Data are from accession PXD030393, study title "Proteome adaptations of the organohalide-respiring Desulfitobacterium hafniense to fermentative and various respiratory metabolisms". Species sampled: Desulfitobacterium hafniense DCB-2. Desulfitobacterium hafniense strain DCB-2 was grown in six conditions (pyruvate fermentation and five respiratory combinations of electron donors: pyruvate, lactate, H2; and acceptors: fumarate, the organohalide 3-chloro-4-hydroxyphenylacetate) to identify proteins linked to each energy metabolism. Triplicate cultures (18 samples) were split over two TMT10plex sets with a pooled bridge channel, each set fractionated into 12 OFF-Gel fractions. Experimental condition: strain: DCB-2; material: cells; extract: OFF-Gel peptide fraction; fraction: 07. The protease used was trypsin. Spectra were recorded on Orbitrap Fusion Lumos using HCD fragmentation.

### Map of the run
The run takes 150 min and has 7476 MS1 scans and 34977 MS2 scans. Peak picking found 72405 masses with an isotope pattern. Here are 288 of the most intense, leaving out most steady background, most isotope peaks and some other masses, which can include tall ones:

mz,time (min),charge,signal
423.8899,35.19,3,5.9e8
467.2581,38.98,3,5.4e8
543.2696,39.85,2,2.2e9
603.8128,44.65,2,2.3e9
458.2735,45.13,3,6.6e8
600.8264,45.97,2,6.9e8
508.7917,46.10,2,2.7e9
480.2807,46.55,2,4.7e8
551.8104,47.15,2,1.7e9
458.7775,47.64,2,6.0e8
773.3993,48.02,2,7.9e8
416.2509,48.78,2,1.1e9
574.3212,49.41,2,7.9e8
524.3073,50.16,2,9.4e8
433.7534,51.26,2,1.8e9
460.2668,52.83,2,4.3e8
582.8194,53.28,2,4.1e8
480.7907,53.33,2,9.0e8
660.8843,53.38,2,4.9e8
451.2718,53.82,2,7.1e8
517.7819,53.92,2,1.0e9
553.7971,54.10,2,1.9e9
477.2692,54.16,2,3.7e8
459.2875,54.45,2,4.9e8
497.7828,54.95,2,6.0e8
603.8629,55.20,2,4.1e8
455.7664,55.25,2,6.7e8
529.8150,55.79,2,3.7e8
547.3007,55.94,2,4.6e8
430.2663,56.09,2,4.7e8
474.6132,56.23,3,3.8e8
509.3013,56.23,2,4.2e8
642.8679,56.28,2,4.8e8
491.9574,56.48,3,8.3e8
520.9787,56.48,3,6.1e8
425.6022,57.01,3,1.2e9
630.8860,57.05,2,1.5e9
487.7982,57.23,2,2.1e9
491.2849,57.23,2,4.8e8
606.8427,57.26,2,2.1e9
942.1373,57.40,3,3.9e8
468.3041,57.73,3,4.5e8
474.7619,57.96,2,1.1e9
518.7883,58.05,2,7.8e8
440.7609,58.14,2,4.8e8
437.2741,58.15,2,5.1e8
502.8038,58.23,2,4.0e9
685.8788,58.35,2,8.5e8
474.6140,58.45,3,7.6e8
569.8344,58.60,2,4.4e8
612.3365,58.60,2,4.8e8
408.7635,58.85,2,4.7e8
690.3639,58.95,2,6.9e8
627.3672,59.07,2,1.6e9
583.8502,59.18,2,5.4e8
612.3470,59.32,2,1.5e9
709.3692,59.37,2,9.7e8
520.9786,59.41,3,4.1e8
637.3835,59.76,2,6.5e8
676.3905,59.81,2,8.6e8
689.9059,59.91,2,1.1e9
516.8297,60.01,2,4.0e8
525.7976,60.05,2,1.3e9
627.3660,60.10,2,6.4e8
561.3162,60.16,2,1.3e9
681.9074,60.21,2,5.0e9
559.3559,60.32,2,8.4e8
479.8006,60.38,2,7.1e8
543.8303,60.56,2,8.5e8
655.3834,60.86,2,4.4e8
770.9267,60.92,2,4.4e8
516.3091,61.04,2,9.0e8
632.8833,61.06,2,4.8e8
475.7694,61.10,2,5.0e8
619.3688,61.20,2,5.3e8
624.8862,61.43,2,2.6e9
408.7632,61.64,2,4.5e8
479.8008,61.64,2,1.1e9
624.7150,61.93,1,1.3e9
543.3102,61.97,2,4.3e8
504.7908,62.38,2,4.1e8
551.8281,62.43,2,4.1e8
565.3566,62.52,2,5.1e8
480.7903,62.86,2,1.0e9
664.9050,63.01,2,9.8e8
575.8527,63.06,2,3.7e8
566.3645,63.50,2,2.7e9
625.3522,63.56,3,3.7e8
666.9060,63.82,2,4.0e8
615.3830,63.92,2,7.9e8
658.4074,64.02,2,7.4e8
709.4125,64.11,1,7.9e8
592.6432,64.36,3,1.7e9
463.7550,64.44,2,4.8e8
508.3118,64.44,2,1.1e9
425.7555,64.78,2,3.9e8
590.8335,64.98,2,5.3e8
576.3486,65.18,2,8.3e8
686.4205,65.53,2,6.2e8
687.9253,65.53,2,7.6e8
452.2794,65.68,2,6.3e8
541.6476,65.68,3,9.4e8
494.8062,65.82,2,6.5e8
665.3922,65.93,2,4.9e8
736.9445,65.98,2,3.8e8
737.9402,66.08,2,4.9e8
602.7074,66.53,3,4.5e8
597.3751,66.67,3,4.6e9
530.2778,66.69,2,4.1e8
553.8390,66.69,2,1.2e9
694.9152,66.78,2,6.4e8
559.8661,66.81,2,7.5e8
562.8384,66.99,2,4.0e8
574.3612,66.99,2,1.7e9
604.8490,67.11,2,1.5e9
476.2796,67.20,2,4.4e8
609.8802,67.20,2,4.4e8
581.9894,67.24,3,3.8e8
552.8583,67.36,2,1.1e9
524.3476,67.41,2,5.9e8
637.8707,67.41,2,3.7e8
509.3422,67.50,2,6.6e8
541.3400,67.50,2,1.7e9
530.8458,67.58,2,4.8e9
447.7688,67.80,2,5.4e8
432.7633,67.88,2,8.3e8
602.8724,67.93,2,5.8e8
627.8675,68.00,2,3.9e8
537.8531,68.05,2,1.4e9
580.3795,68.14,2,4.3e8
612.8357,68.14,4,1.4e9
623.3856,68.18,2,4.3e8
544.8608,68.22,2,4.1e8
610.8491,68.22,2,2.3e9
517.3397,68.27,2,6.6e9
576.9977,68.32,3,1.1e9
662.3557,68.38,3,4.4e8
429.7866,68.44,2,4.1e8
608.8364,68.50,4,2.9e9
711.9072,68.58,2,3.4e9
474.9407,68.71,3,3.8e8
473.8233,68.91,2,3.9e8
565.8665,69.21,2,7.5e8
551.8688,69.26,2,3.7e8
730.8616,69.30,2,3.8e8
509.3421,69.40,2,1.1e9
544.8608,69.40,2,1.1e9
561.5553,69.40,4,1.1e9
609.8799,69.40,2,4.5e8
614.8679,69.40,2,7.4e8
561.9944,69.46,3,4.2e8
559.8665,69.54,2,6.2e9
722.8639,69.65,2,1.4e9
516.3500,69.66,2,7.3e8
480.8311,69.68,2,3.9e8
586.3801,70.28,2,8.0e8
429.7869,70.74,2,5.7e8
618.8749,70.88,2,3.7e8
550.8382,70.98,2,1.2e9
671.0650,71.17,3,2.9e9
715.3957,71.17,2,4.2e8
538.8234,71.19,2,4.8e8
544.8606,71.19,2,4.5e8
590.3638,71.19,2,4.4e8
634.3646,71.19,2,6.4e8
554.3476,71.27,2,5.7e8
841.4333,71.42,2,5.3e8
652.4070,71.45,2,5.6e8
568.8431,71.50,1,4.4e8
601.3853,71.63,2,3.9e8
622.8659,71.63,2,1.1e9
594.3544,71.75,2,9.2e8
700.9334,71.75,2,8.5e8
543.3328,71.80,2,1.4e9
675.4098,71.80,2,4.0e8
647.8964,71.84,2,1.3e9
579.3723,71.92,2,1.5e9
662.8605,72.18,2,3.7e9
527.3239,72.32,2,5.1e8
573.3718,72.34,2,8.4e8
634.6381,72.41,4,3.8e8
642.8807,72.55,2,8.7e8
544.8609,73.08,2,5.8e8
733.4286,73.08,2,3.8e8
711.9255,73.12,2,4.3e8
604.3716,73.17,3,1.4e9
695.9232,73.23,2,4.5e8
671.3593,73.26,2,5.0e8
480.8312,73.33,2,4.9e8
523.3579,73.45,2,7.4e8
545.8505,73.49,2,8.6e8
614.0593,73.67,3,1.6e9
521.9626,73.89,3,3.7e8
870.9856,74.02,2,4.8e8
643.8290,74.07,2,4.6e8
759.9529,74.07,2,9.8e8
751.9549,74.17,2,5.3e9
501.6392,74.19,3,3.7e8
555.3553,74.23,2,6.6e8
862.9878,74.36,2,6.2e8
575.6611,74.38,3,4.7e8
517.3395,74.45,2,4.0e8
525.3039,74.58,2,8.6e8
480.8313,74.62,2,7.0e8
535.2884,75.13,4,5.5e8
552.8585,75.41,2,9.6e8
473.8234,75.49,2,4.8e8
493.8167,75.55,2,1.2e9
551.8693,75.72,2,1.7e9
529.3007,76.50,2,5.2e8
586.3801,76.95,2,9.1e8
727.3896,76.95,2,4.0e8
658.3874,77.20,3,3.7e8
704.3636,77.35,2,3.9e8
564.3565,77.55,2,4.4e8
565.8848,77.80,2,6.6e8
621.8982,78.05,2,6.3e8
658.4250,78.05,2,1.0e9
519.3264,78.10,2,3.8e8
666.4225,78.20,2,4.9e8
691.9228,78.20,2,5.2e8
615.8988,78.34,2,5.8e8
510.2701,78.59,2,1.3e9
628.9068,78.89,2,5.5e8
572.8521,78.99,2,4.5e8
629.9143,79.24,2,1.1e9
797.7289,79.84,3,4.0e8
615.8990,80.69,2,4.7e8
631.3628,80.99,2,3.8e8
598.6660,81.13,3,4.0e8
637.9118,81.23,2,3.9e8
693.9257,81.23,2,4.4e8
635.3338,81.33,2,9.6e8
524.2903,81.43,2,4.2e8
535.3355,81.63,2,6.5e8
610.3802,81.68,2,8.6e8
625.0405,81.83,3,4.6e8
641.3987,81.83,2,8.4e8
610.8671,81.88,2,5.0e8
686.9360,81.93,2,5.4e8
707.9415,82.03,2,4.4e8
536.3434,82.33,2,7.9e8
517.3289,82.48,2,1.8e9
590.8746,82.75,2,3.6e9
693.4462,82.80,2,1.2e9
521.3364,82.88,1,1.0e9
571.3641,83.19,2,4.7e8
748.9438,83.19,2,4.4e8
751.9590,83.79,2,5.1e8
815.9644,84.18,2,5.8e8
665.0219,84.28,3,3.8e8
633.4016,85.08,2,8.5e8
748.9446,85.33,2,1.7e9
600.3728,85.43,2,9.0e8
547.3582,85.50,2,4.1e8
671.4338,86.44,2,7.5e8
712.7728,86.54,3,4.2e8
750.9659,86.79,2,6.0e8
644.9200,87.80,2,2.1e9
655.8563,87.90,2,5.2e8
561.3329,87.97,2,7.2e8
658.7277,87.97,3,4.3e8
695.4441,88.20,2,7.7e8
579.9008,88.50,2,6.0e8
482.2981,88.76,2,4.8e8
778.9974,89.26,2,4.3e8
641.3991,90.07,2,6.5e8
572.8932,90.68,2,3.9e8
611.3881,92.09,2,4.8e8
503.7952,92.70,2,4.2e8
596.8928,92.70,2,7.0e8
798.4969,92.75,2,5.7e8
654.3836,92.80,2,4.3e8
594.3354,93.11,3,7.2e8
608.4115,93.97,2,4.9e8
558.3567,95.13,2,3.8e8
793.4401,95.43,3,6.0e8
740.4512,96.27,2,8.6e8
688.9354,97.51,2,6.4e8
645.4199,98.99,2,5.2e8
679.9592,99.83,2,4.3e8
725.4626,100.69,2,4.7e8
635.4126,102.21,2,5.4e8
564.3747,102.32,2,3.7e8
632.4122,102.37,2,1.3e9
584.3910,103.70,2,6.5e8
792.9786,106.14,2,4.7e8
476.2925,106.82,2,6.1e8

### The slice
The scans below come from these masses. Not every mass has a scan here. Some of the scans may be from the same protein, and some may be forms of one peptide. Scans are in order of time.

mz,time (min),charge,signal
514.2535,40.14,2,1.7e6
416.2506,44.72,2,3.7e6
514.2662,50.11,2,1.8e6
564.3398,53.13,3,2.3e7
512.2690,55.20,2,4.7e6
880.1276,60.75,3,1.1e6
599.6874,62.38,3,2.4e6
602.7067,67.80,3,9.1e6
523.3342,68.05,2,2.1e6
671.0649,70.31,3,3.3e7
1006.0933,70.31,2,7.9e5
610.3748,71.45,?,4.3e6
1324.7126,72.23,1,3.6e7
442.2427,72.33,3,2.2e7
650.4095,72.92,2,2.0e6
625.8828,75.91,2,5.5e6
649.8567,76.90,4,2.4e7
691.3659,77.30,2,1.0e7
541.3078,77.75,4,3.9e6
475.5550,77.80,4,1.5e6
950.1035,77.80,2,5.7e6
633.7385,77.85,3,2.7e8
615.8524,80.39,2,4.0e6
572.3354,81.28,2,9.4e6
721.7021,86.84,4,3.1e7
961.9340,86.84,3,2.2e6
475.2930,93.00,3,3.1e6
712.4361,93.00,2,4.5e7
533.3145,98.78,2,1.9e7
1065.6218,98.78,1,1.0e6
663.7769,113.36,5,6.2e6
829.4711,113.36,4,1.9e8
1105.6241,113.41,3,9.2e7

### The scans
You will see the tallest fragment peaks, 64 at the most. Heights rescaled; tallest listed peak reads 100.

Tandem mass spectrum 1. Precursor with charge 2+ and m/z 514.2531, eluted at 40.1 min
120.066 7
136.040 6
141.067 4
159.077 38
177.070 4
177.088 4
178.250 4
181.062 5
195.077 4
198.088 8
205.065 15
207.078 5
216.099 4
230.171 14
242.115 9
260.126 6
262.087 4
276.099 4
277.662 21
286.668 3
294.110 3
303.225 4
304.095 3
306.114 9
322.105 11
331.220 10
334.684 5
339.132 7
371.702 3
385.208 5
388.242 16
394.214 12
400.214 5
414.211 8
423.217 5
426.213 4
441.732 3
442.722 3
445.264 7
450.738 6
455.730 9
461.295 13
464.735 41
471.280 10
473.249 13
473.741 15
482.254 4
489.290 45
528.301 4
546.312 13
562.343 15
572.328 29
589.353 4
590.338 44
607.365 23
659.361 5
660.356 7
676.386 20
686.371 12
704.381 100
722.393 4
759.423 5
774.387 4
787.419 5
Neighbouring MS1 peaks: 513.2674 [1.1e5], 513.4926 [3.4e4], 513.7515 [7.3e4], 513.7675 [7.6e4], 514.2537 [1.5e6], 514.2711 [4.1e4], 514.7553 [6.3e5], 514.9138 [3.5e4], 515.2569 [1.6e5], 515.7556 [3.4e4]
Marked peaks: 120.066: y1, 177.088: y2, 331.220: b1, 388.242: b2, 489.290: b3, 590.338: b4, 704.381: b5, 159.077: y2-H2O, 260.126: y3-CH4SO, 306.114: y3-H2O, 471.280: b3-H2O, 572.328: b4-H2O, 686.371: b5-H2O, 787.419: b6-CH4SO, 303.225: a1, 461.295: a3, 562.343: a4, 676.386: a5, 482.254: precursor-CH4SO²⁺, 177.070: M(+15.99)G-CO internal, 198.088: TN-H2O internal, 205.065: M(+15.99)G internal, 216.099: TN internal, 262.087: NM(+15.99) internal, 230.171: tag ion
Candidates: {"(+229.16)-TGTTNM(+15.99)GT": 0.99}
From: Putative cell wall binding repeat 2-containing protein (Dhaf_4483, B8FWI6)

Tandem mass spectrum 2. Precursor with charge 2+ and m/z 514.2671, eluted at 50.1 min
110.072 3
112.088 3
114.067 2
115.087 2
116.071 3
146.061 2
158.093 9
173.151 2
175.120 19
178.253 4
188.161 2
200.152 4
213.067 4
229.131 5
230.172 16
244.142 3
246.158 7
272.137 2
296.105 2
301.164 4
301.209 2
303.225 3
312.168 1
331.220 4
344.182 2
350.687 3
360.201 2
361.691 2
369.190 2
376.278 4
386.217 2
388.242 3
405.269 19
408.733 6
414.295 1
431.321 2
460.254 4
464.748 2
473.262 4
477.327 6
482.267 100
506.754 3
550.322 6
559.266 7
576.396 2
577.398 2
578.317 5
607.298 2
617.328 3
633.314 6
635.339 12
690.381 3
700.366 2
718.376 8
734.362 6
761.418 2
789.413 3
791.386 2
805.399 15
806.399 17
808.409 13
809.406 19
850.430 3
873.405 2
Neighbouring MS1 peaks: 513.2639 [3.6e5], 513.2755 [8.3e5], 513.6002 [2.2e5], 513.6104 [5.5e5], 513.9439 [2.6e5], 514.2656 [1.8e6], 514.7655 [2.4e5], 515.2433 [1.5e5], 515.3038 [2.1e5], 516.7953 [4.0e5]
Marked peaks: 175.120: y1, 246.158: y2, 331.220: b1, 388.242: b2, 578.317: b3, 635.339: b4, 158.093: y1-NH3, 229.131: y2-NH3, 386.217: y4-CH4SO, 633.314: y6-CH4SO, 617.328: b4-H2O, 718.376: b5-CH4SO, 789.413: b6-CH4SO, 303.225: a1, 550.322: a3, 482.267: precursor-CH4SO²⁺, 112.088: imm. R-NH3, 230.172: tag ion
Candidates: {"(+229.16)-TGW(+3.99)GM(+15.99)AR": 0.90}
From: Putative cell wall binding repeat 2-containing protein (Dhaf_4483, B8FWI6)

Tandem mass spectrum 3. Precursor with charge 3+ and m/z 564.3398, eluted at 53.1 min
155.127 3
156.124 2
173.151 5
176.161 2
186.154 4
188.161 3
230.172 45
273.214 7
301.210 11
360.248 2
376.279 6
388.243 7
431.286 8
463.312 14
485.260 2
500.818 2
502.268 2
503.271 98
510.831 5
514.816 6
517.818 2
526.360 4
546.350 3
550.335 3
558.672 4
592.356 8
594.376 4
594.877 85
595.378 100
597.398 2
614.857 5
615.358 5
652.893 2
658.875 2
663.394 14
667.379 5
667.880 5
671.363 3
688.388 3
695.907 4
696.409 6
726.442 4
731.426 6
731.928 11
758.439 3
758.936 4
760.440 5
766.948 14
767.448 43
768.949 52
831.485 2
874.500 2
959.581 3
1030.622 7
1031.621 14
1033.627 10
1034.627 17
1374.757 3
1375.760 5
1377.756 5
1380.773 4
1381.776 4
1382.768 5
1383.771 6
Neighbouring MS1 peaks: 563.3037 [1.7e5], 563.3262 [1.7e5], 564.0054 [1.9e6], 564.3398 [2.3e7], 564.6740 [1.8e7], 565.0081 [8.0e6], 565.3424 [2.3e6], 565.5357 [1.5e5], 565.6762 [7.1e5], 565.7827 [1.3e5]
Marked peaks: 376.279: y1, 463.312: y2, 592.356: y3, 663.394: y4, 510.831: y5²⁺, 546.350: y6²⁺, 594.877: y7²⁺, 695.907: y9²⁺, 301.210: b1, 388.243: b2, 503.271: b3, 671.363: b5, 514.816: b6²⁺, 550.335: b7²⁺, 614.857: b8²⁺, 485.260: b3-H2O, 273.214: a1, 360.248: a2, 526.360: PAK(+229.16) internal, 597.398: PAK(+229.16)A internal, 726.442: PAK(+229.16)AE internal, 230.172: tag ion, 595.378: y7²⁺+i, 615.358: b8²⁺+i, 696.409: y9²⁺+i
Candidates: {"(+229.16)-ASDPAK(+229.16)AESK(+229.16)": 0.99}
From: Putative cell wall binding repeat 2-containing protein (Dhaf_4483, B8FWI6)

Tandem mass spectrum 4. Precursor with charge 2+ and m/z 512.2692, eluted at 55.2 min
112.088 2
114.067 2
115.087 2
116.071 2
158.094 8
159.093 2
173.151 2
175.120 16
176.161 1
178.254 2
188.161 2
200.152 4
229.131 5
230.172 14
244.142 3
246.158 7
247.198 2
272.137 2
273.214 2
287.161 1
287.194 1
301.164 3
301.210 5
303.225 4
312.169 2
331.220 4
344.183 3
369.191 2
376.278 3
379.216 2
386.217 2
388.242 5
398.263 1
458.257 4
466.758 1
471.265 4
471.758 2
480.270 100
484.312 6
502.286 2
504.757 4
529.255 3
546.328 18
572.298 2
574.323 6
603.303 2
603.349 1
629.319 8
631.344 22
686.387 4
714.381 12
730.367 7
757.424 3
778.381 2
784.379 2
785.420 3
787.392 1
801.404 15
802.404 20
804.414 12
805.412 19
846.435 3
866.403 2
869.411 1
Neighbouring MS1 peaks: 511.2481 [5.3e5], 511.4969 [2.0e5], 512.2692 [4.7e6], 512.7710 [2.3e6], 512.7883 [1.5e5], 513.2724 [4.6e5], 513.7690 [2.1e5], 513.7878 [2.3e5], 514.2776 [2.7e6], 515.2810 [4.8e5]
Compared with scan 2, this peptide measures about 4.00 Da lighter. Recurring here: that scan's b1, b2, y1 and y2. Moved by the same mass: that scan's b3 to 574.323, b4 to 631.344.
Marked peaks: 175.120: y1, 246.158: y2, 331.220: b1, 388.242: b2, 574.323: b3, 631.344: b4, 778.381: b5, 158.094: y1-NH3, 229.131: y2-NH3, 386.217: y4-CH4SO, 572.298: y5-CH4SO, 629.319: y6-CH4SO, 714.381: b5-CH4SO, 785.420: b6-CH4SO, 303.225: a1, 546.328: a3, 603.349: a4, 480.270: precursor-CH4SO²⁺, 112.088: imm. R-NH3, 159.093: imm. W, 230.172: tag ion
Candidates: {"(+229.16)-TGWGM(+15.99)AR": 0.99}
From: Putative cell wall binding repeat 2-containing protein (Dhaf_4483, B8FWI6)

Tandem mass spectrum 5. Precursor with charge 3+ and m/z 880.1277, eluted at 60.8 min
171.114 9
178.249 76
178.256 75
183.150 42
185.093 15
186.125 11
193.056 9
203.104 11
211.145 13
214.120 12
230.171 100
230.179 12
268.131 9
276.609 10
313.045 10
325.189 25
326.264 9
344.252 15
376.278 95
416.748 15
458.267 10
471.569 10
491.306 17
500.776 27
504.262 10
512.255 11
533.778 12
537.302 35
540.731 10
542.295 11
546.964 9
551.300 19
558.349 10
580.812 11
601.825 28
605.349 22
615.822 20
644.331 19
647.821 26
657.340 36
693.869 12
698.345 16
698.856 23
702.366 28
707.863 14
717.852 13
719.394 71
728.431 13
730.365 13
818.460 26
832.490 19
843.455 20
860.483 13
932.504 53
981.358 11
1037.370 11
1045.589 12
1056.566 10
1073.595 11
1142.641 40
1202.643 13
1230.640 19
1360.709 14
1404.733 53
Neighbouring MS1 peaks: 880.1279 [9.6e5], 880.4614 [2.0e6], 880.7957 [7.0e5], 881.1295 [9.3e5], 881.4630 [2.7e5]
Marked peaks: 376.278: y1, 491.306: y2, 605.349: y3, 719.394: y4, 818.460: y5, 932.504: y6, 1045.589: y7, 1142.641: y8, 860.483: b6, 504.262: b7²⁺, 647.821: b10²⁺, 698.345: b11²⁺, 702.366: y4-NH3, 728.431: b5-H2O, 843.455: b6-NH3, 1230.640: b10-CH4SO, 832.490: a6, 325.189: PIN internal, 230.171: tag ion
Candidates: {"(+229.16)-RTGTTNM(+15.99)GTETTPINVNNDK(+229.16)": 0.99}
From: Putative cell wall binding repeat 2-containing protein (Dhaf_4483, B8FWI6)

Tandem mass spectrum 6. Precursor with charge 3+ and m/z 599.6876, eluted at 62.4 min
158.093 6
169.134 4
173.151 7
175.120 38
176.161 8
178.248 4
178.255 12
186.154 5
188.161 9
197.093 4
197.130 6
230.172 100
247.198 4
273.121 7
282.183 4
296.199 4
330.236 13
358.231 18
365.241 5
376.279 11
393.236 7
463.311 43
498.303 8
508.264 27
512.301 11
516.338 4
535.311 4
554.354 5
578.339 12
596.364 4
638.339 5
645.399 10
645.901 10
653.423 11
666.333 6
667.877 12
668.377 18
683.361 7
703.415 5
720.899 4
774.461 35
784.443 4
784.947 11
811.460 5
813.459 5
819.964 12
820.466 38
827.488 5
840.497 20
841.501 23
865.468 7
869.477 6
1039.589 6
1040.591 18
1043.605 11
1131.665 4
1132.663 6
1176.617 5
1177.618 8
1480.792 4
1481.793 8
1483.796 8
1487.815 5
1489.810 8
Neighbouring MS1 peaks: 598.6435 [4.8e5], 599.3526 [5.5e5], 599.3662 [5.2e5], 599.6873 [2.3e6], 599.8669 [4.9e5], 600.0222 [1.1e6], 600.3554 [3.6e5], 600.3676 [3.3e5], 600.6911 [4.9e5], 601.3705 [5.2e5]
Marked peaks: 376.279: y1, 463.311: y2, 578.339: y3, 774.461: y5, 645.399: y8²⁺, 393.236: b1, 508.264: b2, 666.333: b4, 512.301: b5²⁺, 667.877: b8²⁺, 365.241: a1, 638.339: a4, 516.338: GTK(+229.16) internal, 230.172: tag ion, 645.901: y8²⁺+i, 668.377: b8²⁺+i
Candidates: {"(+229.16)-YDGTK(+229.16)PVDSK(+229.16)": 0.99}
From: Putative cell wall binding repeat 2-containing protein (Dhaf_4483, B8FWI6)

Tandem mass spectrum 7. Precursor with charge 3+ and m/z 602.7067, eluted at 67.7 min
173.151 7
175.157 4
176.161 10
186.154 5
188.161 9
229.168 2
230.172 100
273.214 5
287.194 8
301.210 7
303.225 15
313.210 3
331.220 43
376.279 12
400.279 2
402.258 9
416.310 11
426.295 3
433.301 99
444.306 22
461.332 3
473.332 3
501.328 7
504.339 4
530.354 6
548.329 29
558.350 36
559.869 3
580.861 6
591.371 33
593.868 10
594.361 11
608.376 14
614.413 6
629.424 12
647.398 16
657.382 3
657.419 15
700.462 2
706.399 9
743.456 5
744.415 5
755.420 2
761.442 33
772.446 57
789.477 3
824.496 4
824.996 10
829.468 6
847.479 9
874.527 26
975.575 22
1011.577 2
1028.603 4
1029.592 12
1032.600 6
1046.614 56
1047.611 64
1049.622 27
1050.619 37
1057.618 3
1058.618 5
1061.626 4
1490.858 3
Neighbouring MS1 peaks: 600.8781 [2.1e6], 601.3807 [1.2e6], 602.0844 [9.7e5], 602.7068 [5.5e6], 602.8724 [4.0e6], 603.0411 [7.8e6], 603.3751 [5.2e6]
Marked peaks: 376.279: y1, 433.301: y2, 504.339: y3, 591.371: y4, 706.399: y5, 301.210: b1, 402.258: b2, 501.328: b3, 614.413: b4, 743.456: b5, 608.376: b7²⁺, 273.214: a1, 473.332: a3, 230.172: tag ion
Candidates: {"(+229.16)-ATVLEK(+229.16)N(+0.98)SAGK(+229.16)": 0.99}
From: Putative cell wall binding repeat 2-containing protein (Dhaf_4483, B8FWI6)

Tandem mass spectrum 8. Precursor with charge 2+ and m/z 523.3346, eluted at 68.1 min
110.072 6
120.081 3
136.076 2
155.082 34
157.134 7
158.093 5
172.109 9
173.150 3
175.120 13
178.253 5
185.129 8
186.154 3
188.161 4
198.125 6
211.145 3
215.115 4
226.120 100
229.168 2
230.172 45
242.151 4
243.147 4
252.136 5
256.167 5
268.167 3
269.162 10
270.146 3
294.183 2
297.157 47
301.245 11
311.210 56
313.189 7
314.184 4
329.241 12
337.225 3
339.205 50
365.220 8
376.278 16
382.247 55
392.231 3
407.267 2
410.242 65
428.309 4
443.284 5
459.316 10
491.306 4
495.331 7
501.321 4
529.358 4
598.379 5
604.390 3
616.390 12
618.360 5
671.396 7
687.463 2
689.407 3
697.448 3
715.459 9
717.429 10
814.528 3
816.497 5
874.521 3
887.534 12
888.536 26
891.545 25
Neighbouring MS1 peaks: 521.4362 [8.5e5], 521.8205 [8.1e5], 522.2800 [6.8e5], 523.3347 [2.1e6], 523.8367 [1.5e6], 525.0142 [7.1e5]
Marked peaks: 175.120: y1, 618.360: y6, 717.429: y7, 329.241: b1, 428.309: b2, 529.358: b3, 616.390: b4, 715.459: b5, 814.528: b6, 158.093: y1-NH3, 215.115: y2-NH3, 314.184: y3-NH3, 598.379: b4-H2O, 697.448: b5-H2O, 301.245: a1, 687.463: a5, 230.172: tag ion
Candidates: {"(+229.16)-VVTSVVGR": 0.90}
From: Putative cell wall binding repeat 2-containing protein (Dhaf_4483, B8FWI6)

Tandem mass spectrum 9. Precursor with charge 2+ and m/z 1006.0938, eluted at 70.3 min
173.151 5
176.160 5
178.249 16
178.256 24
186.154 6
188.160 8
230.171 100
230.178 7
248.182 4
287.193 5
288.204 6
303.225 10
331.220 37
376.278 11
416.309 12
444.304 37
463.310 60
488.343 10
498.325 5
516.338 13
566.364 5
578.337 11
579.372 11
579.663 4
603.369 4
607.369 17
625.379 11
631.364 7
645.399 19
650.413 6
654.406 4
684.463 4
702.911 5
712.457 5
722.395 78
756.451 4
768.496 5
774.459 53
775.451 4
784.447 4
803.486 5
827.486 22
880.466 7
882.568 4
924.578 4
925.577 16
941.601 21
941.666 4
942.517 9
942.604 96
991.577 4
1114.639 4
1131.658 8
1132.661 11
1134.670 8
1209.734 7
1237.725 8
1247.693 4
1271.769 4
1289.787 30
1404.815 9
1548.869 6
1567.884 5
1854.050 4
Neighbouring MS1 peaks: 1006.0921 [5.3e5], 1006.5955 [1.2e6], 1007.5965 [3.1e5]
Compared with scan 6, the neutral mass is about 214.13 Da heavier. Shared peaks include scan 6's y1, y2, y3, y5 and y8²⁺. Shifted by that mass: scan 6's b1 to 607.369 (b3 here), b2 to 722.395 (b4 here), b4 to 880.466 (b6 here).
Marked peaks: 376.278: y1, 463.310: y2, 578.337: y3, 774.459: y5, 566.364: y6²⁺, 1289.787: y8, 645.399: y8²⁺, 1404.815: y9, 702.911: y9²⁺, 1567.884: y10, 784.447: y10²⁺, 331.220: b1, 444.304: b2, 607.369: b3, 722.395: b4, 880.466: b6, 1237.725: b7, 1548.869: b10, 756.451: y5-H2O, 1271.769: y8-H2O, 303.225: a1, 416.309: a2, 579.372: a3, 1209.734: a7, 498.325: GTK(+229.16)-H2O internal, 516.338: GTK(+229.16) internal, 631.364: DGTK(+229.16) internal, 230.171: tag ion
Candidates: {"(+229.16)-TLYDGTK(+229.16)PVDSK(+229.16)": 0.99}
From: Putative cell wall binding repeat 2-containing protein (Dhaf_4483, B8FWI6)

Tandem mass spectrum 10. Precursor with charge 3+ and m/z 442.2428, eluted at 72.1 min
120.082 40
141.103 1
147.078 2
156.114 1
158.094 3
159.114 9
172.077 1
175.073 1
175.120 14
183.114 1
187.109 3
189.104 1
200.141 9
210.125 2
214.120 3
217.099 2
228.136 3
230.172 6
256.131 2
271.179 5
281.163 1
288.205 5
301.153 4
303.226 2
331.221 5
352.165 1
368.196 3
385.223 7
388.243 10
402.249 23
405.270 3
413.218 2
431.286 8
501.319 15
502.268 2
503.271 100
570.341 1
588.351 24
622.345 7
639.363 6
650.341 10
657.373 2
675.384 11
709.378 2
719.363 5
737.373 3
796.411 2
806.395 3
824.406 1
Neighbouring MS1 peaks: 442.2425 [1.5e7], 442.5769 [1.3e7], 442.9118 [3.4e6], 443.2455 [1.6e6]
Marked peaks: 175.120: y1, 288.205: y2, 402.249: y3, 501.319: y4, 588.351: y5, 675.384: y6, 331.221: b1, 388.243: b2, 503.271: b3, 650.341: b4, 737.373: b5, 824.406: b6, 158.094: y1-NH3, 271.179: y2-NH3, 385.223: y3-NH3, 570.341: y5-H2O, 657.373: y6-H2O, 719.363: b5-H2O, 806.395: b6-H2O, 303.226: a1, 622.345: a4, 709.378: a5, 796.411: a6, 147.078: SS-CO internal, 159.114: SV-CO internal, 175.073: SS internal, 187.109: SV internal, 200.141: NI-CO internal, 214.120: VN internal, 228.136: NI internal, 301.153: SVN internal, 120.082: imm. F, 230.172: tag ion
Candidates: {"(+229.16)-TGDFSSVNIR": 0.99}
From: Putative cell wall binding repeat 2-containing protein (Dhaf_4483, B8FWI6)

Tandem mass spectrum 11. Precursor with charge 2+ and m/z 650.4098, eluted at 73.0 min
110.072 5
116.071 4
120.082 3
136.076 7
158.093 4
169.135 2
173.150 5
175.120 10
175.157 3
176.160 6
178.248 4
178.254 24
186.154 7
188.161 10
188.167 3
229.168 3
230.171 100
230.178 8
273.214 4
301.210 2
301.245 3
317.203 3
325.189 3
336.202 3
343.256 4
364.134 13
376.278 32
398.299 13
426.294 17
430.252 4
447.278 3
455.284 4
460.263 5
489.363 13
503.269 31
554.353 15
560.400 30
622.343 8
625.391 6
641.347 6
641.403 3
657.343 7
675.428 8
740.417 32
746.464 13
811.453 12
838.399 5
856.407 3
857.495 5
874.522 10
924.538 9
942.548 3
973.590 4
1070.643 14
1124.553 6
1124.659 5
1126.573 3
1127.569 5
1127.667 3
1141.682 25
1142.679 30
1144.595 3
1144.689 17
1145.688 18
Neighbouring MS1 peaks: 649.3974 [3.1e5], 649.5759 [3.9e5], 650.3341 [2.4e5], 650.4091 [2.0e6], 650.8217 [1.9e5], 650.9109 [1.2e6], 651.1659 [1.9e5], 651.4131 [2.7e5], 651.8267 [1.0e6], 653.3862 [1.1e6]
Marked peaks: 376.278: y1, 489.363: y2, 560.400: y3, 675.428: y4, 746.464: y5, 874.522: y6, 973.590: y7, 426.294: b2, 554.353: b3, 625.391: b4, 740.417: b5, 811.453: b6, 924.538: b7, 857.495: y6-NH3, 398.299: a2, 641.403: precursor-H2O²⁺, 230.171: tag ion
Candidates: {"(+229.16)-PVQADALK(+229.16)": 0.99}
From: Putative cell wall binding repeat 2-containing protein (Dhaf_4483, B8FWI6)

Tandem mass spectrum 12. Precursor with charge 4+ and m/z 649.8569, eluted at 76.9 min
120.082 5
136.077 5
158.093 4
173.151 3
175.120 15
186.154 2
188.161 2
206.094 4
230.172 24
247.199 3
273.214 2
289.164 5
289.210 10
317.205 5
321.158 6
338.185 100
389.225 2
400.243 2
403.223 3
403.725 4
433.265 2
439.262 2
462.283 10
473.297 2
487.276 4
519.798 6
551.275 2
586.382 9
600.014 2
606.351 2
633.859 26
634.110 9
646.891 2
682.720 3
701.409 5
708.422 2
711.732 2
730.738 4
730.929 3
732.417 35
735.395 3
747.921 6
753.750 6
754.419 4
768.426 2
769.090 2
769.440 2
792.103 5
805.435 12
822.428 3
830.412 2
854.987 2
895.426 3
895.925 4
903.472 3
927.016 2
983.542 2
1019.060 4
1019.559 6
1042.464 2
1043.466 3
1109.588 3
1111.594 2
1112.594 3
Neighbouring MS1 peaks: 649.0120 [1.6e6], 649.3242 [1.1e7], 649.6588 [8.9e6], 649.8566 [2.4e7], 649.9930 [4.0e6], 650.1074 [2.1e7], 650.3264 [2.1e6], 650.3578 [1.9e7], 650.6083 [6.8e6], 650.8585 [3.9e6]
Marked peaks: 175.120: y1, 338.185: y2, 462.283: y5²⁺, 519.798: y6²⁺, 600.014: y11³⁺, 682.720: y13³⁺, 711.732: y14³⁺, 317.205: b1, 551.275: b3, 753.750: b14³⁺, 158.093: y1-NH3, 321.158: y2-NH3, 400.243: b2-CH4SO, 487.276: b3-CH4SO, 735.395: b5-CH4SO, 822.428: b6-CH4SO, 289.210: a1, 633.859: precursor-CH4SO⁴⁺, 473.297: K(+229.16)D internal, 586.382: DIK(+229.16) internal, 701.409: DDIK(+229.16) internal, 120.082: imm. F, 136.077: imm. Y, 230.172: tag ion, 634.110: precursor-CH4SO⁴⁺+i
Candidates: {"(+229.16)-SM(+15.99)SFTSIK(+229.16)SDDIK(+229.16)DYR": 0.99}
From: Putative cell wall binding repeat 2-containing protein (Dhaf_4483, B8FWI6)

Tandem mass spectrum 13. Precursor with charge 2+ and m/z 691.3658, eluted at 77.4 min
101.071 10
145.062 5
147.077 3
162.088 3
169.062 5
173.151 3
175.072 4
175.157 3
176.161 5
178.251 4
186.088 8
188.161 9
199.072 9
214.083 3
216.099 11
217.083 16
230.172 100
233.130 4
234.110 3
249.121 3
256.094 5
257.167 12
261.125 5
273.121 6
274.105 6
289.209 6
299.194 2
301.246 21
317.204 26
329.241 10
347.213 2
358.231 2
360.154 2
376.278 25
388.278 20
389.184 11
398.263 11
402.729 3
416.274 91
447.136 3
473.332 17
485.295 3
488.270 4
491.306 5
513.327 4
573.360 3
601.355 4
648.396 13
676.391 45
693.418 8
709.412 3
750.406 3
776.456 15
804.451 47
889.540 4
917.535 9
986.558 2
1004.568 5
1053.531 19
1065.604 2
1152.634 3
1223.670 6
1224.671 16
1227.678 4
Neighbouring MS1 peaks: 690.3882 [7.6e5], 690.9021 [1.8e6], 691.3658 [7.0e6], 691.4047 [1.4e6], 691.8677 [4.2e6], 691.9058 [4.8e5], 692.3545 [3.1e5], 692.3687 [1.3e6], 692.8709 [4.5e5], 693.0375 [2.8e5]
Marked peaks: 234.110: y2, 317.204: b1, 416.274: b2, 513.327: b3, 676.391: b4, 804.451: b5, 917.535: b6, 1004.568: b7, 216.099: y2-H2O, 217.083: y2-NH3, 273.121: y3-H2O, 274.105: y3-NH3, 360.154: y4-H2O, 398.263: b2-H2O, 986.558: b7-H2O, 289.209: a1, 388.278: a2, 648.396: a4, 776.456: a5, 889.540: a6, 145.062: SG internal, 147.077: SS-CO internal, 175.072: SS internal, 186.088: GQ internal, 233.130: PY-CO internal, 261.125: PY internal, 389.184: PYQ internal, 101.071: imm. Q, 230.172: tag ion
Candidates: {"(+229.16)-SVPYQLSSGQS": 0.99}
From: Putative cell wall binding repeat 2-containing protein (Dhaf_4483, B8FWI6)

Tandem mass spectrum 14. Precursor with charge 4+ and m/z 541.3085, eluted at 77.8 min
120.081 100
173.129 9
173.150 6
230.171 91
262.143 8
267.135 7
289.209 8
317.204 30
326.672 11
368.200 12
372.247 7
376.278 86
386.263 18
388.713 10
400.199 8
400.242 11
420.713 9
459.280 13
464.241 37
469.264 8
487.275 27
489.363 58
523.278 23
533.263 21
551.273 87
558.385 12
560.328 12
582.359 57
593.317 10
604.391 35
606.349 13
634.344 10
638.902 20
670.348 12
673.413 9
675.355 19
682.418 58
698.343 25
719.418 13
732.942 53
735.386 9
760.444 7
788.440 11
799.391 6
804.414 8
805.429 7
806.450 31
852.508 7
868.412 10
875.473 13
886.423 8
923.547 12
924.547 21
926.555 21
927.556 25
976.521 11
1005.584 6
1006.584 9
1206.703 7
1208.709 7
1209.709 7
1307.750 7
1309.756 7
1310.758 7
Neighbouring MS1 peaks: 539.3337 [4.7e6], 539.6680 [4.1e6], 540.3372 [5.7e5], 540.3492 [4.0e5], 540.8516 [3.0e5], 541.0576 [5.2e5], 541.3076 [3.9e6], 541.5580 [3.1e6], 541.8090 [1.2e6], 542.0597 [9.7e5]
Marked peaks: 376.278: y1, 489.363: y2, 604.391: y3, 719.418: y4, 806.450: y5, 582.359: y6²⁺, 638.902: y7²⁺, 682.418: y8²⁺, 732.942: y9²⁺, 317.204: b1, 464.241: b2, 551.273: b3, 698.343: b4, 799.391: b5, 886.423: b6, 788.440: y5-H2O, 673.413: y8-H2O²⁺, 400.242: b2-CH4SO, 487.275: b3-CH4SO, 533.263: b3-H2O, 634.344: b4-CH4SO, 868.412: b6-H2O, 289.209: a1, 523.278: a3, 670.348: a4, 558.385: SIK(+229.16) internal, 560.328: K(+229.16)SD internal, 675.355: K(+229.16)SDD internal, 120.081: imm. F, 230.171: tag ion
Candidates: {"(+229.16)-SM(+15.99)SFTSIK(+229.16)SDDIK(+229.16)": 0.99}
From: Putative cell wall binding repeat 2-containing protein (Dhaf_4483, B8FWI6)

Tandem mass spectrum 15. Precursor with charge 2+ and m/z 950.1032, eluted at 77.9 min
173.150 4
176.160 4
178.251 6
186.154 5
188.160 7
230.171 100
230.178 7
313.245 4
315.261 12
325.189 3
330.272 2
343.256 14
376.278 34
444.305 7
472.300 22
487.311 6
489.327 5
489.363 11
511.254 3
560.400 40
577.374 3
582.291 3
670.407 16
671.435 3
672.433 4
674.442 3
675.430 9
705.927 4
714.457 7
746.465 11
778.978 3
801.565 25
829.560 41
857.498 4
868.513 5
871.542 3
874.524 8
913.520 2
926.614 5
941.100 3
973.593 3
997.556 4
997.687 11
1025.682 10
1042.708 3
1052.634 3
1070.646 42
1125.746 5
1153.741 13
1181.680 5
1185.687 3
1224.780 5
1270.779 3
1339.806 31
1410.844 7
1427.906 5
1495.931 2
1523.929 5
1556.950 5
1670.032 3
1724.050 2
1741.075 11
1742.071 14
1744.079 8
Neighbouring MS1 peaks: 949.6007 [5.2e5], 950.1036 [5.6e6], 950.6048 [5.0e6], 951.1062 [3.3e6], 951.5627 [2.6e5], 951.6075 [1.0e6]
Relative to scan 11, this peptide measures about 599.39 Da heavier. Shared peaks include scan 11's y1, y2, y3, y4, y5, y6 and y7. Moved by the same mass: that scan's b2 to 1025.682 (b5 here), b3 to 1153.741 (b6 here), b4 to 1224.780 (b7 here), b5 to 1339.806 (b8 here), b6 to 1410.844 (b9 here).
Marked peaks: 376.278: y1, 489.363: y2, 560.400: y3, 675.430: y4, 746.465: y5, 874.524: y6, 973.593: y7, 1070.646: y8, 1427.906: y9, 714.457: y9²⁺, 1556.950: y10, 778.978: y10²⁺, 343.256: b1, 472.300: b2, 829.560: b3, 926.614: b4, 1025.682: b5, 1153.741: b6, 577.374: b6²⁺, 1224.780: b7, 1339.806: b8, 670.407: b8²⁺, 1410.844: b9, 705.927: b9²⁺, 1523.929: b10, 857.498: y6-NH3, 1052.634: y8-H2O, 315.261: a1, 444.305: a2, 801.565: a3, 997.687: a5, 1125.746: a6, 1495.931: a10, 941.100: precursor-H2O²⁺, 325.189: PVQ internal, 487.311: Q(+0.98)K(+229.16) internal, 511.254: PVQAD internal, 582.291: PVQADA internal, 230.171: tag ion
Candidates: {"(+229.16)-IQ(+0.98)K(+229.16)PVQADALK(+229.16)": 0.99}
From: Putative cell wall binding repeat 2-containing protein (Dhaf_4483, B8FWI6)

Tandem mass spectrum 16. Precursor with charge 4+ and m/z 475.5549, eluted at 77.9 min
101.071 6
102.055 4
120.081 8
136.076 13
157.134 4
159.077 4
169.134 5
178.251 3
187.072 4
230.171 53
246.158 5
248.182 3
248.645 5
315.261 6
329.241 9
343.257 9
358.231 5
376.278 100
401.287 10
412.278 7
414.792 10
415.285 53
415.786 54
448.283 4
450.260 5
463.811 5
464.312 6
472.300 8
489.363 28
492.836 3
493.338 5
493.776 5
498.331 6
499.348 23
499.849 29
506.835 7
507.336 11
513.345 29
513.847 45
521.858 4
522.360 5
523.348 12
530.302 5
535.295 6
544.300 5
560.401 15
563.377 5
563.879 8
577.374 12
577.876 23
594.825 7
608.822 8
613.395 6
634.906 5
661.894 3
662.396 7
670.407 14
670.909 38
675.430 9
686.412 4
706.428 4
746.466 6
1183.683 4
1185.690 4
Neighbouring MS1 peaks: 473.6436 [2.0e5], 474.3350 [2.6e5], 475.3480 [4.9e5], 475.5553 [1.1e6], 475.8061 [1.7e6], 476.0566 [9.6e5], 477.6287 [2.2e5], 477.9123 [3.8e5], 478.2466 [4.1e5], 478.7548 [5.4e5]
Same neutral mass as scan 15, in a different charge state and at about the same time. The peaks in common include that scan's b2, b6²⁺, b8²⁺, y1, y2, y3, y4 and y5.
Marked peaks: 376.278: y1, 489.363: y2, 560.401: y3, 675.430: y4, 746.466: y5, 343.257: b1, 472.300: b2, 415.285: b3²⁺, 463.811: b4²⁺, 513.345: b5²⁺, 577.374: b6²⁺, 670.407: b8²⁺, 661.894: b8-NH3²⁺, 315.261: a1, 101.071: imm. Q, 230.171: tag ion, 415.786: b3²⁺+i, 464.312: b4²⁺+i
Candidates: {"(+229.16)-IQ(+0.98)K(+229.16)PVQADALK(+229.16)": 0.99}
From: Putative cell wall binding repeat 2-containing protein (Dhaf_4483, B8FWI6)

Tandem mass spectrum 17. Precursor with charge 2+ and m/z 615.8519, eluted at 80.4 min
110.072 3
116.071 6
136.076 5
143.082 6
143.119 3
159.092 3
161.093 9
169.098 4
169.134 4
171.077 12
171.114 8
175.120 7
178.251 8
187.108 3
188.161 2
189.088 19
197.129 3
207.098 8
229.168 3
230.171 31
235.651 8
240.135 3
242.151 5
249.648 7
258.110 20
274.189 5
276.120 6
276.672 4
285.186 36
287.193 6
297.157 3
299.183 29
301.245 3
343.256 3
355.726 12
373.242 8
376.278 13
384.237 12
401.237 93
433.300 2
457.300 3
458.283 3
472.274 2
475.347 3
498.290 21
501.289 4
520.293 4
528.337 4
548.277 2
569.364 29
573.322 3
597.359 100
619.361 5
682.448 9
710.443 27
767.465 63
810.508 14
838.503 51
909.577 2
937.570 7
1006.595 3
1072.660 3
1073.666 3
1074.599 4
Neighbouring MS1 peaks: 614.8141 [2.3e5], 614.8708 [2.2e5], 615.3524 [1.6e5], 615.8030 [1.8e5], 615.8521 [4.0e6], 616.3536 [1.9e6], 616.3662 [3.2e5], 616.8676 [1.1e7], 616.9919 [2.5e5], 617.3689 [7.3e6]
Marked peaks: 207.098: y2, 287.193: b1, 401.237: b2, 498.290: b3, 597.359: b4, 710.443: b5, 767.465: b6, 838.503: b7, 937.570: b8, 189.088: y2-H2O, 276.120: y3-H2O, 1006.595: b9-H2O, 373.242: a2, 569.364: a4, 682.448: a5, 810.508: a7, 909.577: a8, 143.119: IG-CO internal, 169.098: VS-H2O internal, 169.134: PV-CO internal, 171.114: IG internal, 187.108: VS internal, 197.129: PV internal, 242.151: IGA internal, 230.171: tag ion
Candidates: {"(+229.16)-GNPVIGAVSTS": 0.99}
From: Putative cell wall binding repeat 2-containing protein (Dhaf_4483, B8FWI6)

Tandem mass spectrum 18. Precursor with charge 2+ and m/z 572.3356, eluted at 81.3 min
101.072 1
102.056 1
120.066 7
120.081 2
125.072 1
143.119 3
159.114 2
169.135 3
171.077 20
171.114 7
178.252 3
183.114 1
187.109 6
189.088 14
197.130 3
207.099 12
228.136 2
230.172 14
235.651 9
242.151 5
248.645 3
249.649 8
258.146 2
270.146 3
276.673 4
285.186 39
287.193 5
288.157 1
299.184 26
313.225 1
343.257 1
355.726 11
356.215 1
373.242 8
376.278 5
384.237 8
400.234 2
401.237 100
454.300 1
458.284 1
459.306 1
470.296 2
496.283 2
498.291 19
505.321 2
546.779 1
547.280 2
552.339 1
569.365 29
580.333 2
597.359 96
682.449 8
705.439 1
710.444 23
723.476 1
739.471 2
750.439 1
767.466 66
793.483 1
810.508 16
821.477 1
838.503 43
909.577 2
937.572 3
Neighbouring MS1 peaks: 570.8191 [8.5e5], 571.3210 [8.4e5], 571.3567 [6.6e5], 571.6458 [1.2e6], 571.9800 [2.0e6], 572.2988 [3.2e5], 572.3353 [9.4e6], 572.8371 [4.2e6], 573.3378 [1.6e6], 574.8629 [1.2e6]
Against scan 17, this peptide measures about 87.03 Da lighter. The peaks in common include that scan's b1, b2, b3, b4, b5, b6, b7 and b8. Shifted by that mass: that scan's y2 to 120.066 (y1 here).
Marked peaks: 120.066: y1, 207.099: y2, 287.193: b1, 401.237: b2, 498.291: b3, 597.359: b4, 710.444: b5, 767.466: b6, 838.503: b7, 937.572: b8, 102.056: y1-H2O, 189.088: y2-H2O, 288.157: y3-H2O, 580.333: b4-NH3, 750.439: b6-NH3, 821.477: b7-NH3, 373.242: a2, 470.296: a3, 569.365: a4, 682.449: a5, 739.471: a6, 810.508: a7, 909.577: a8, 143.119: IG-CO internal, 159.114: VS-CO internal, 169.135: PV-CO internal, 171.114: IG internal, 187.109: VS internal, 197.130: PV internal, 228.136: GAV internal, 242.151: IGA internal, 258.146: AVS internal, 230.172: tag ion
Candidates: {"(+229.16)-GNPVIGAVST": 0.99}
From: Putative cell wall binding repeat 2-containing protein (Dhaf_4483, B8FWI6)

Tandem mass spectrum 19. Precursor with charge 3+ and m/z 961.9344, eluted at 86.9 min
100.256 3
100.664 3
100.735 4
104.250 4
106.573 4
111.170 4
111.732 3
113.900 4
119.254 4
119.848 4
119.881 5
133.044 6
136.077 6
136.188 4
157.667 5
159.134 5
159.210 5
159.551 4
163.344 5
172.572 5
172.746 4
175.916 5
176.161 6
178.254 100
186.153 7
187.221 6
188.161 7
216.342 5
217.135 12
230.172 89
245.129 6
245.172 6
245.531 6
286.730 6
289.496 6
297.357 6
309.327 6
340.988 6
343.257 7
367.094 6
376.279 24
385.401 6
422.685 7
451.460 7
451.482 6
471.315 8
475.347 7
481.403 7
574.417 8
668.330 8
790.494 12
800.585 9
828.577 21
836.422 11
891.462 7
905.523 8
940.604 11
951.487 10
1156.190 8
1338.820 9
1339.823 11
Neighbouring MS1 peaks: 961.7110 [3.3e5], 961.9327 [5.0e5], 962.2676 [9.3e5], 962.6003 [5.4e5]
Marked peaks: 376.279: y1, 475.347: y2, 574.417: y3, 790.494: y5, 905.523: y6, 343.257: b1, 471.315: b2, 828.577: b3, 1338.820: b8, 940.604: b11²⁺, 800.585: a3, 230.172: tag ion, 1339.823: b8+i
Candidates: {"(+229.16)-IQK(+229.16)PVQADALK(+229.16)VDTDVVK(+229.16)": 0.99}
From: Putative cell wall binding repeat 2-containing protein (Dhaf_4483, B8FWI6)

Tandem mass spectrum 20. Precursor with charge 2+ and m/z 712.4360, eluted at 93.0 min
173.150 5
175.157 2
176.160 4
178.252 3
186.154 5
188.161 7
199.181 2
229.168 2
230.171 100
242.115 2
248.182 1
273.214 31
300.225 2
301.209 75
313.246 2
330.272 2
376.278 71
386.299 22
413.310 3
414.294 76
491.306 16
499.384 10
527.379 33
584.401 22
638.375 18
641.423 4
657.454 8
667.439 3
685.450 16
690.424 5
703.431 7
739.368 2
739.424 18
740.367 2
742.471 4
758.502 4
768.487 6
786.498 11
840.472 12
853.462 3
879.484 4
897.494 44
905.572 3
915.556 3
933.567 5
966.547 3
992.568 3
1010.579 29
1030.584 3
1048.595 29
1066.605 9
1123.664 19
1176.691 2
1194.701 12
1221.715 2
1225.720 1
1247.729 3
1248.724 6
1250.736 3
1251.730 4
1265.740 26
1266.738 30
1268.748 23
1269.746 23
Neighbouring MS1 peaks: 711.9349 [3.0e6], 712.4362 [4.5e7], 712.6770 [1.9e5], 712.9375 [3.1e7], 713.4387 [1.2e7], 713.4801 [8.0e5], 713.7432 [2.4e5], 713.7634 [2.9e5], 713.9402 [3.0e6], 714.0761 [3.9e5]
Marked peaks: 376.278: y1, 491.306: y2, 638.375: y3, 739.424: y4, 840.472: y5, 897.494: y6, 1010.579: y7, 1123.664: y8, 301.209: b1, 414.294: b2, 527.379: b3, 584.401: b4, 685.450: b5, 786.498: b6, 933.567: b7, 1048.595: b8, 879.484: y6-H2O, 992.568: y7-H2O, 667.439: b5-H2O, 768.487: b6-H2O, 915.556: b7-H2O, 1030.584: b8-H2O, 273.214: a1, 386.299: a2, 499.384: a3, 657.454: a5, 758.502: a6, 905.572: a7, 703.431: precursor-H2O²⁺, 230.171: tag ion
Candidates: {"(+229.16)-ALLGTTFN(+0.98)K(+229.16)": 0.99}
From: Putative cell wall binding repeat 2-containing protein (Dhaf_4483, B8FWI6)

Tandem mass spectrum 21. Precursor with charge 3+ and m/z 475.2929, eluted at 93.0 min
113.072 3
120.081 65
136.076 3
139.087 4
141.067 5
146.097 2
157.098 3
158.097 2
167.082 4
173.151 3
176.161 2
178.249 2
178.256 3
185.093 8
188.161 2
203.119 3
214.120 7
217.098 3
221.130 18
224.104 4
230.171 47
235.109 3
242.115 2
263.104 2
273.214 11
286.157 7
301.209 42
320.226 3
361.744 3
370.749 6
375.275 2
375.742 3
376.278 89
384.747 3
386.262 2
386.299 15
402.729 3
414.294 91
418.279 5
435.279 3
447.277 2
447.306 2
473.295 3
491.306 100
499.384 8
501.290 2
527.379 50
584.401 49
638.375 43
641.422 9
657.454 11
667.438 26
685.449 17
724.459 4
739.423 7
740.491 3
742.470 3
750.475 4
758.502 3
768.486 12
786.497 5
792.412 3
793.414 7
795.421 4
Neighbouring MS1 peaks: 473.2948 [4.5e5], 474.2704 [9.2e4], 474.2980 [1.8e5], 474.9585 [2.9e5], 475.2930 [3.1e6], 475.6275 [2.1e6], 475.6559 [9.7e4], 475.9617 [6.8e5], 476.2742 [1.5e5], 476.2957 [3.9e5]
The same neutral mass as scan 20, at another charge and at about the same time. The peaks in common include that scan's b3, b4, b5, b6, y1, y2, y3 and y4.
Marked peaks: 376.278: y1, 491.306: y2, 638.375: y3, 739.423: y4, 301.209: b1, 414.294: b2, 527.379: b3, 584.401: b4, 685.449: b5, 786.497: b6, 473.295: y2-H2O, 667.438: b5-H2O, 768.486: b6-H2O, 273.214: a1, 386.299: a2, 499.384: a3, 657.454: a5, 758.502: a6, 235.109: FN(+0.98)-CO internal, 263.104: FN(+0.98) internal, 120.081: imm. F, 230.171: tag ion
Candidates: {"(+229.16)-ALLGTTFN(+0.98)K(+229.16)": 0.99}
From: Putative cell wall binding repeat 2-containing protein (Dhaf_4483, B8FWI6)

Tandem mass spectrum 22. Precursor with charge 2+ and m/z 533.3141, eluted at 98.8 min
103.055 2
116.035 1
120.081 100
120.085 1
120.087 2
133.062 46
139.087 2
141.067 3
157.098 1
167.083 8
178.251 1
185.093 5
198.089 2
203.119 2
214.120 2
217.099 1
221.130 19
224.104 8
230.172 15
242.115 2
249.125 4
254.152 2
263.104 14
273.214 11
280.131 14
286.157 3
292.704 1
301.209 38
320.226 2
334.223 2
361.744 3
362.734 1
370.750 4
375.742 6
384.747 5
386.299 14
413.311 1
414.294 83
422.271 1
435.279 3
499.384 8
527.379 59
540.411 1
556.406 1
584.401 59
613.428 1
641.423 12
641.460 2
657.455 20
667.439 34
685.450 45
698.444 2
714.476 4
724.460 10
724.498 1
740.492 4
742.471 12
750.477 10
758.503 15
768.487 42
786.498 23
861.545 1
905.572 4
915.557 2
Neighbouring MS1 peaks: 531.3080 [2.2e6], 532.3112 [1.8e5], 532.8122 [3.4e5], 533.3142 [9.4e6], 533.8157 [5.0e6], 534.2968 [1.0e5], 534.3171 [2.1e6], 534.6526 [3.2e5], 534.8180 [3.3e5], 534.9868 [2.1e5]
Relative to scan 21, this peptide measures about 358.24 Da lighter. The peaks in common include scan 21's b1, b2, b3, b4, b5 and b6. Moved by the same mass: scan 21's y2 to 133.062 (y1 here), y3 to 280.131 (y2 here).
Marked peaks: 133.062: y1, 280.131: y2, 301.209: b1, 414.294: b2, 527.379: b3, 584.401: b4, 685.450: b5, 786.498: b6, 116.035: y1-NH3, 263.104: y2-NH3, 667.439: b5-H2O, 768.487: b6-H2O, 915.557: b7-H2O, 273.214: a1, 386.299: a2, 499.384: a3, 556.406: a4, 657.455: a5, 758.503: a6, 221.130: TF-CO internal, 249.125: TF internal, 120.081: imm. F, 230.172: tag ion
Candidates: {"(+229.16)-ALLGTTFN": 0.99}
From: Putative cell wall binding repeat 2-containing protein (Dhaf_4483, B8FWI6)

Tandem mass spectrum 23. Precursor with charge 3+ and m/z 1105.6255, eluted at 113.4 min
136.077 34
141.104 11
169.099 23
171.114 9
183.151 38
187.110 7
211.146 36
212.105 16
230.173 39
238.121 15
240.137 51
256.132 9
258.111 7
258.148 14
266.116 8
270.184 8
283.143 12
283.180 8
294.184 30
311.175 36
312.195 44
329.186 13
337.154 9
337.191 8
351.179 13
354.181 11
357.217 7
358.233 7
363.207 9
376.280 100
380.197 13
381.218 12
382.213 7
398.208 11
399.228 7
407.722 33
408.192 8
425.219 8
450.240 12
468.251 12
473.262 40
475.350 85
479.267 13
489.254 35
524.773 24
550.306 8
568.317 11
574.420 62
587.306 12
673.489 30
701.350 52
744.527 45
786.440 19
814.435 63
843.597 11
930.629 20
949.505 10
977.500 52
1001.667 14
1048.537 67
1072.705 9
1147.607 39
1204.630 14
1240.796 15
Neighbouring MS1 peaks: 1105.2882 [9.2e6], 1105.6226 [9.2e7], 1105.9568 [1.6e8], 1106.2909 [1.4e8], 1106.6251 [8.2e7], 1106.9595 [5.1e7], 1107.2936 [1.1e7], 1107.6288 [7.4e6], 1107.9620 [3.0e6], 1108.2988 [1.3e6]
Marked peaks: 376.280: y1, 475.350: y2, 574.420: y3, 673.489: y4, 744.527: y5, 843.597: y6, 930.629: y7, 1001.667: y8, 1072.705: y9, 1240.796: y11, 358.233: b2, 473.262: b3, 587.306: b4, 701.350: b5, 814.435: b6, 977.500: b7, 1048.537: b8, 1147.607: b9, 1204.630: b10, 786.440: a6, 949.505: a7, 141.104: PA-CO internal, 169.099: PA internal, 171.114: AV internal, 183.151: PL-CO internal, 187.110: SV internal, 211.146: PL internal, 212.105: NP internal, 238.121: GTP-H2O internal, 240.137: PAA internal, 256.132: GTP internal, 258.148: VGT internal, 270.184: VAV internal, 283.143: ANP internal, 294.184: TPL-H2O internal, 311.175: PAAA internal, 312.195: TPL internal, 329.186: AVGT internal, 354.181: ANPA internal, 357.217: SVAV internal, 382.213: VANP internal, 398.208: PAAAS internal, 399.228: PLTS internal, 136.077: imm. Y, 230.173: tag ion
Candidates: {"(+229.16)-GADNNLYAVGTPLTSSVANPAAASVAVVVK(+229.16)": 0.99}
From: Putative cell wall binding repeat 2-containing protein (Dhaf_4483, B8FWI6)

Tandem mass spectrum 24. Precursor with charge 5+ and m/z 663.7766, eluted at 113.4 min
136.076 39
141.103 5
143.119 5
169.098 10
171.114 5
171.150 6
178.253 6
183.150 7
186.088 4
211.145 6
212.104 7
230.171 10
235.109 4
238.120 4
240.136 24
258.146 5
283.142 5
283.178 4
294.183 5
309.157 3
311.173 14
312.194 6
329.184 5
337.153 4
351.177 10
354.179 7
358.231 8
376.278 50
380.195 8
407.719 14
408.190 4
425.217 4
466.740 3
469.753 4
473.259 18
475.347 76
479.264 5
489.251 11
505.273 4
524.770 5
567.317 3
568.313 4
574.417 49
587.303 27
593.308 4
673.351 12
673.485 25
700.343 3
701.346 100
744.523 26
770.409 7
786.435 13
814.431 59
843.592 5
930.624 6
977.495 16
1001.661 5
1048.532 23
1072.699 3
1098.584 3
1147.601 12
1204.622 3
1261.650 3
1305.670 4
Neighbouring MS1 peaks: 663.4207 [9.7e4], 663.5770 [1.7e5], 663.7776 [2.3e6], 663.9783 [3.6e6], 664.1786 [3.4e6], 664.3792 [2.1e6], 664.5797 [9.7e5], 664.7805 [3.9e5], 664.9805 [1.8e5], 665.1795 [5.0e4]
The same neutral mass as scan 23, in a different charge state and at about the same time. The peaks in common include that scan's y2, y3, y4, y5, y6, y7, y8 and y9.
Marked peaks: 376.278: y1, 475.347: y2, 574.417: y3, 673.485: y4, 744.523: y5, 843.592: y6, 930.624: y7, 1001.661: y8, 1072.699: y9, 358.231: b2, 473.259: b3, 587.303: b4, 701.346: b5, 814.431: b6, 977.495: b7, 1048.532: b8, 1147.601: b9, 1204.622: b10, 1305.670: b11, 673.351: a5, 786.435: a6, 141.103: PA-CO internal, 143.119: AV-CO internal, 169.098: PA internal, 171.114: AV internal, 183.150: PL-CO internal, 186.088: AN internal, 211.145: PL internal, 212.104: NP internal, 235.109: YA internal, 240.136: PAA internal, 258.146: VGT internal, 283.142: ANP internal, 294.183: TPL-H2O internal, 311.173: PAAA internal, 312.194: TPL internal, 329.184: AVGT internal, 354.179: ANPA internal, 136.076: imm. Y, 230.171: tag ion
Candidates: {"(+229.16)-GADNNLYAVGTPLTSSVANPAAASVAVVVK(+229.16)": 0.99}
From: Putative cell wall binding repeat 2-containing protein (Dhaf_4483, B8FWI6)

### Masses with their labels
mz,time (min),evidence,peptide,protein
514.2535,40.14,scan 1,(+229.16)-TGTTNM(+15.99)GT,Putative cell wall binding repeat 2-containing protein (B8FWI6)
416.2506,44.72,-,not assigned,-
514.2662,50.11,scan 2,(+229.16)-TGW(+3.99)GM(+15.99)AR,Putative cell wall binding repeat 2-containing protein (B8FWI6)
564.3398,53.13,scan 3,(+229.16)-ASDPAK(+229.16)AESK(+229.16),Putative cell wall binding repeat 2-containing protein (B8FWI6)
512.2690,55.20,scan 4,(+229.16)-TGWGM(+15.99)AR,Putative cell wall binding repeat 2-containing protein (B8FWI6)
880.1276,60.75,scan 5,(+229.16)-RTGTTNM(+15.99)GTETTPINVNNDK(+229.16),Putative cell wall binding repeat 2-containing protein (B8FWI6)
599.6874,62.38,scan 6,(+229.16)-YDGTK(+229.16)PVDSK(+229.16),Putative cell wall binding repeat 2-containing protein (B8FWI6)
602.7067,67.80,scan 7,(+229.16)-ATVLEK(+229.16)N(+0.98)SAGK(+229.16),Putative cell wall binding repeat 2-containing protein (B8FWI6)
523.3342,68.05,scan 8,(+229.16)-VVTSVVGR,Putative cell wall binding repeat 2-containing protein (B8FWI6)
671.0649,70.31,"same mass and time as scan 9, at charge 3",(+229.16)-TLYDGTK(+229.16)PVDSK(+229.16),Putative cell wall binding repeat 2-containing protein (B8FWI6)
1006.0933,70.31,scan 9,(+229.16)-TLYDGTK(+229.16)PVDSK(+229.16),Putative cell wall binding repeat 2-containing protein (B8FWI6)
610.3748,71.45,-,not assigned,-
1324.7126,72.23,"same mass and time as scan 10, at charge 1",(+229.16)-TGDFSSVNIR,Putative cell wall binding repeat 2-containing protein (B8FWI6)
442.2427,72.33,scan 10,(+229.16)-TGDFSSVNIR,Putative cell wall binding repeat 2-containing protein (B8FWI6)
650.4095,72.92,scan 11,(+229.16)-PVQADALK(+229.16),Putative cell wall binding repeat 2-containing protein (B8FWI6)
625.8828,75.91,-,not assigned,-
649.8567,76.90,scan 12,(+229.16)-SM(+15.99)SFTSIK(+229.16)SDDIK(+229.16)DYR,Putative cell wall binding repeat 2-containing protein (B8FWI6)
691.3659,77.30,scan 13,(+229.16)-SVPYQLSSGQS,Putative cell wall binding repeat 2-containing protein (B8FWI6)
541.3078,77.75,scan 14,(+229.16)-SM(+15.99)SFTSIK(+229.16)SDDIK(+229.16),Putative cell wall binding repeat 2-containing protein (B8FWI6)
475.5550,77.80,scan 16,(+229.16)-IQ(+0.98)K(+229.16)PVQADALK(+229.16),Putative cell wall binding repeat 2-containing protein (B8FWI6)
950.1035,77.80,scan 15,(+229.16)-IQ(+0.98)K(+229.16)PVQADALK(+229.16),Putative cell wall binding repeat 2-containing protein (B8FWI6)
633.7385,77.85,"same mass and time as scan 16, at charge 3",(+229.16)-IQ(+0.98)K(+229.16)PVQADALK(+229.16),Putative cell wall binding repeat 2-containing protein (B8FWI6)
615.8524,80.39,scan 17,(+229.16)-GNPVIGAVSTS,Putative cell wall binding repeat 2-containing protein (B8FWI6)
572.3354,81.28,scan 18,(+229.16)-GNPVIGAVST,Putative cell wall binding repeat 2-containing protein (B8FWI6)
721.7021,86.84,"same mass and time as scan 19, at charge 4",(+229.16)-IQK(+229.16)PVQADALK(+229.16)VDTDVVK(+229.16),Putative cell wall binding repeat 2-containing protein (B8FWI6)
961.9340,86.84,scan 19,(+229.16)-IQK(+229.16)PVQADALK(+229.16)VDTDVVK(+229.16),Putative cell wall binding repeat 2-containing protein (B8FWI6)
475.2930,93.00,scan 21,(+229.16)-ALLGTTFN(+0.98)K(+229.16),Putative cell wall binding repeat 2-containing protein (B8FWI6)
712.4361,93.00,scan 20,(+229.16)-ALLGTTFN(+0.98)K(+229.16),Putative cell wall binding repeat 2-containing protein (B8FWI6)
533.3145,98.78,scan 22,(+229.16)-ALLGTTFN,Putative cell wall binding repeat 2-containing protein (B8FWI6)
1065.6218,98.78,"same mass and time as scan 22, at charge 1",(+229.16)-ALLGTTFN,Putative cell wall binding repeat 2-containing protein (B8FWI6)
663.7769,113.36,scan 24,(+229.16)-GADNNLYAVGTPLTSSVANPAAASVAVVVK(+229.16),Putative cell wall binding repeat 2-containing protein (B8FWI6)
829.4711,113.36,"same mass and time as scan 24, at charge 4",(+229.16)-GADNNLYAVGTPLTSSVANPAAASVAVVVK(+229.16),Putative cell wall binding repeat 2-containing protein (B8FWI6)
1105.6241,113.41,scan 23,(+229.16)-GADNNLYAVGTPLTSSVANPAAASVAVVVK(+229.16),Putative cell wall binding repeat 2-containing protein (B8FWI6)

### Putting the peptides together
- Scans 1, 2, 3, 4, 5, 6, 7, 8, 9, 10, 11, 12, 13, 14, 15, 16, 17, 18, 19, 20, 21, 22, 23 and 24: 20 peptides of Putative cell wall binding repeat 2-containing protein (Dhaf_4483, B8FWI6). These scans cover residues 689-699, 704-739, 804-814, 818-837, 861-888, 936-946, 972-981, 990-1019, 1046-1054 and 1078-1084 of its 1135 residues.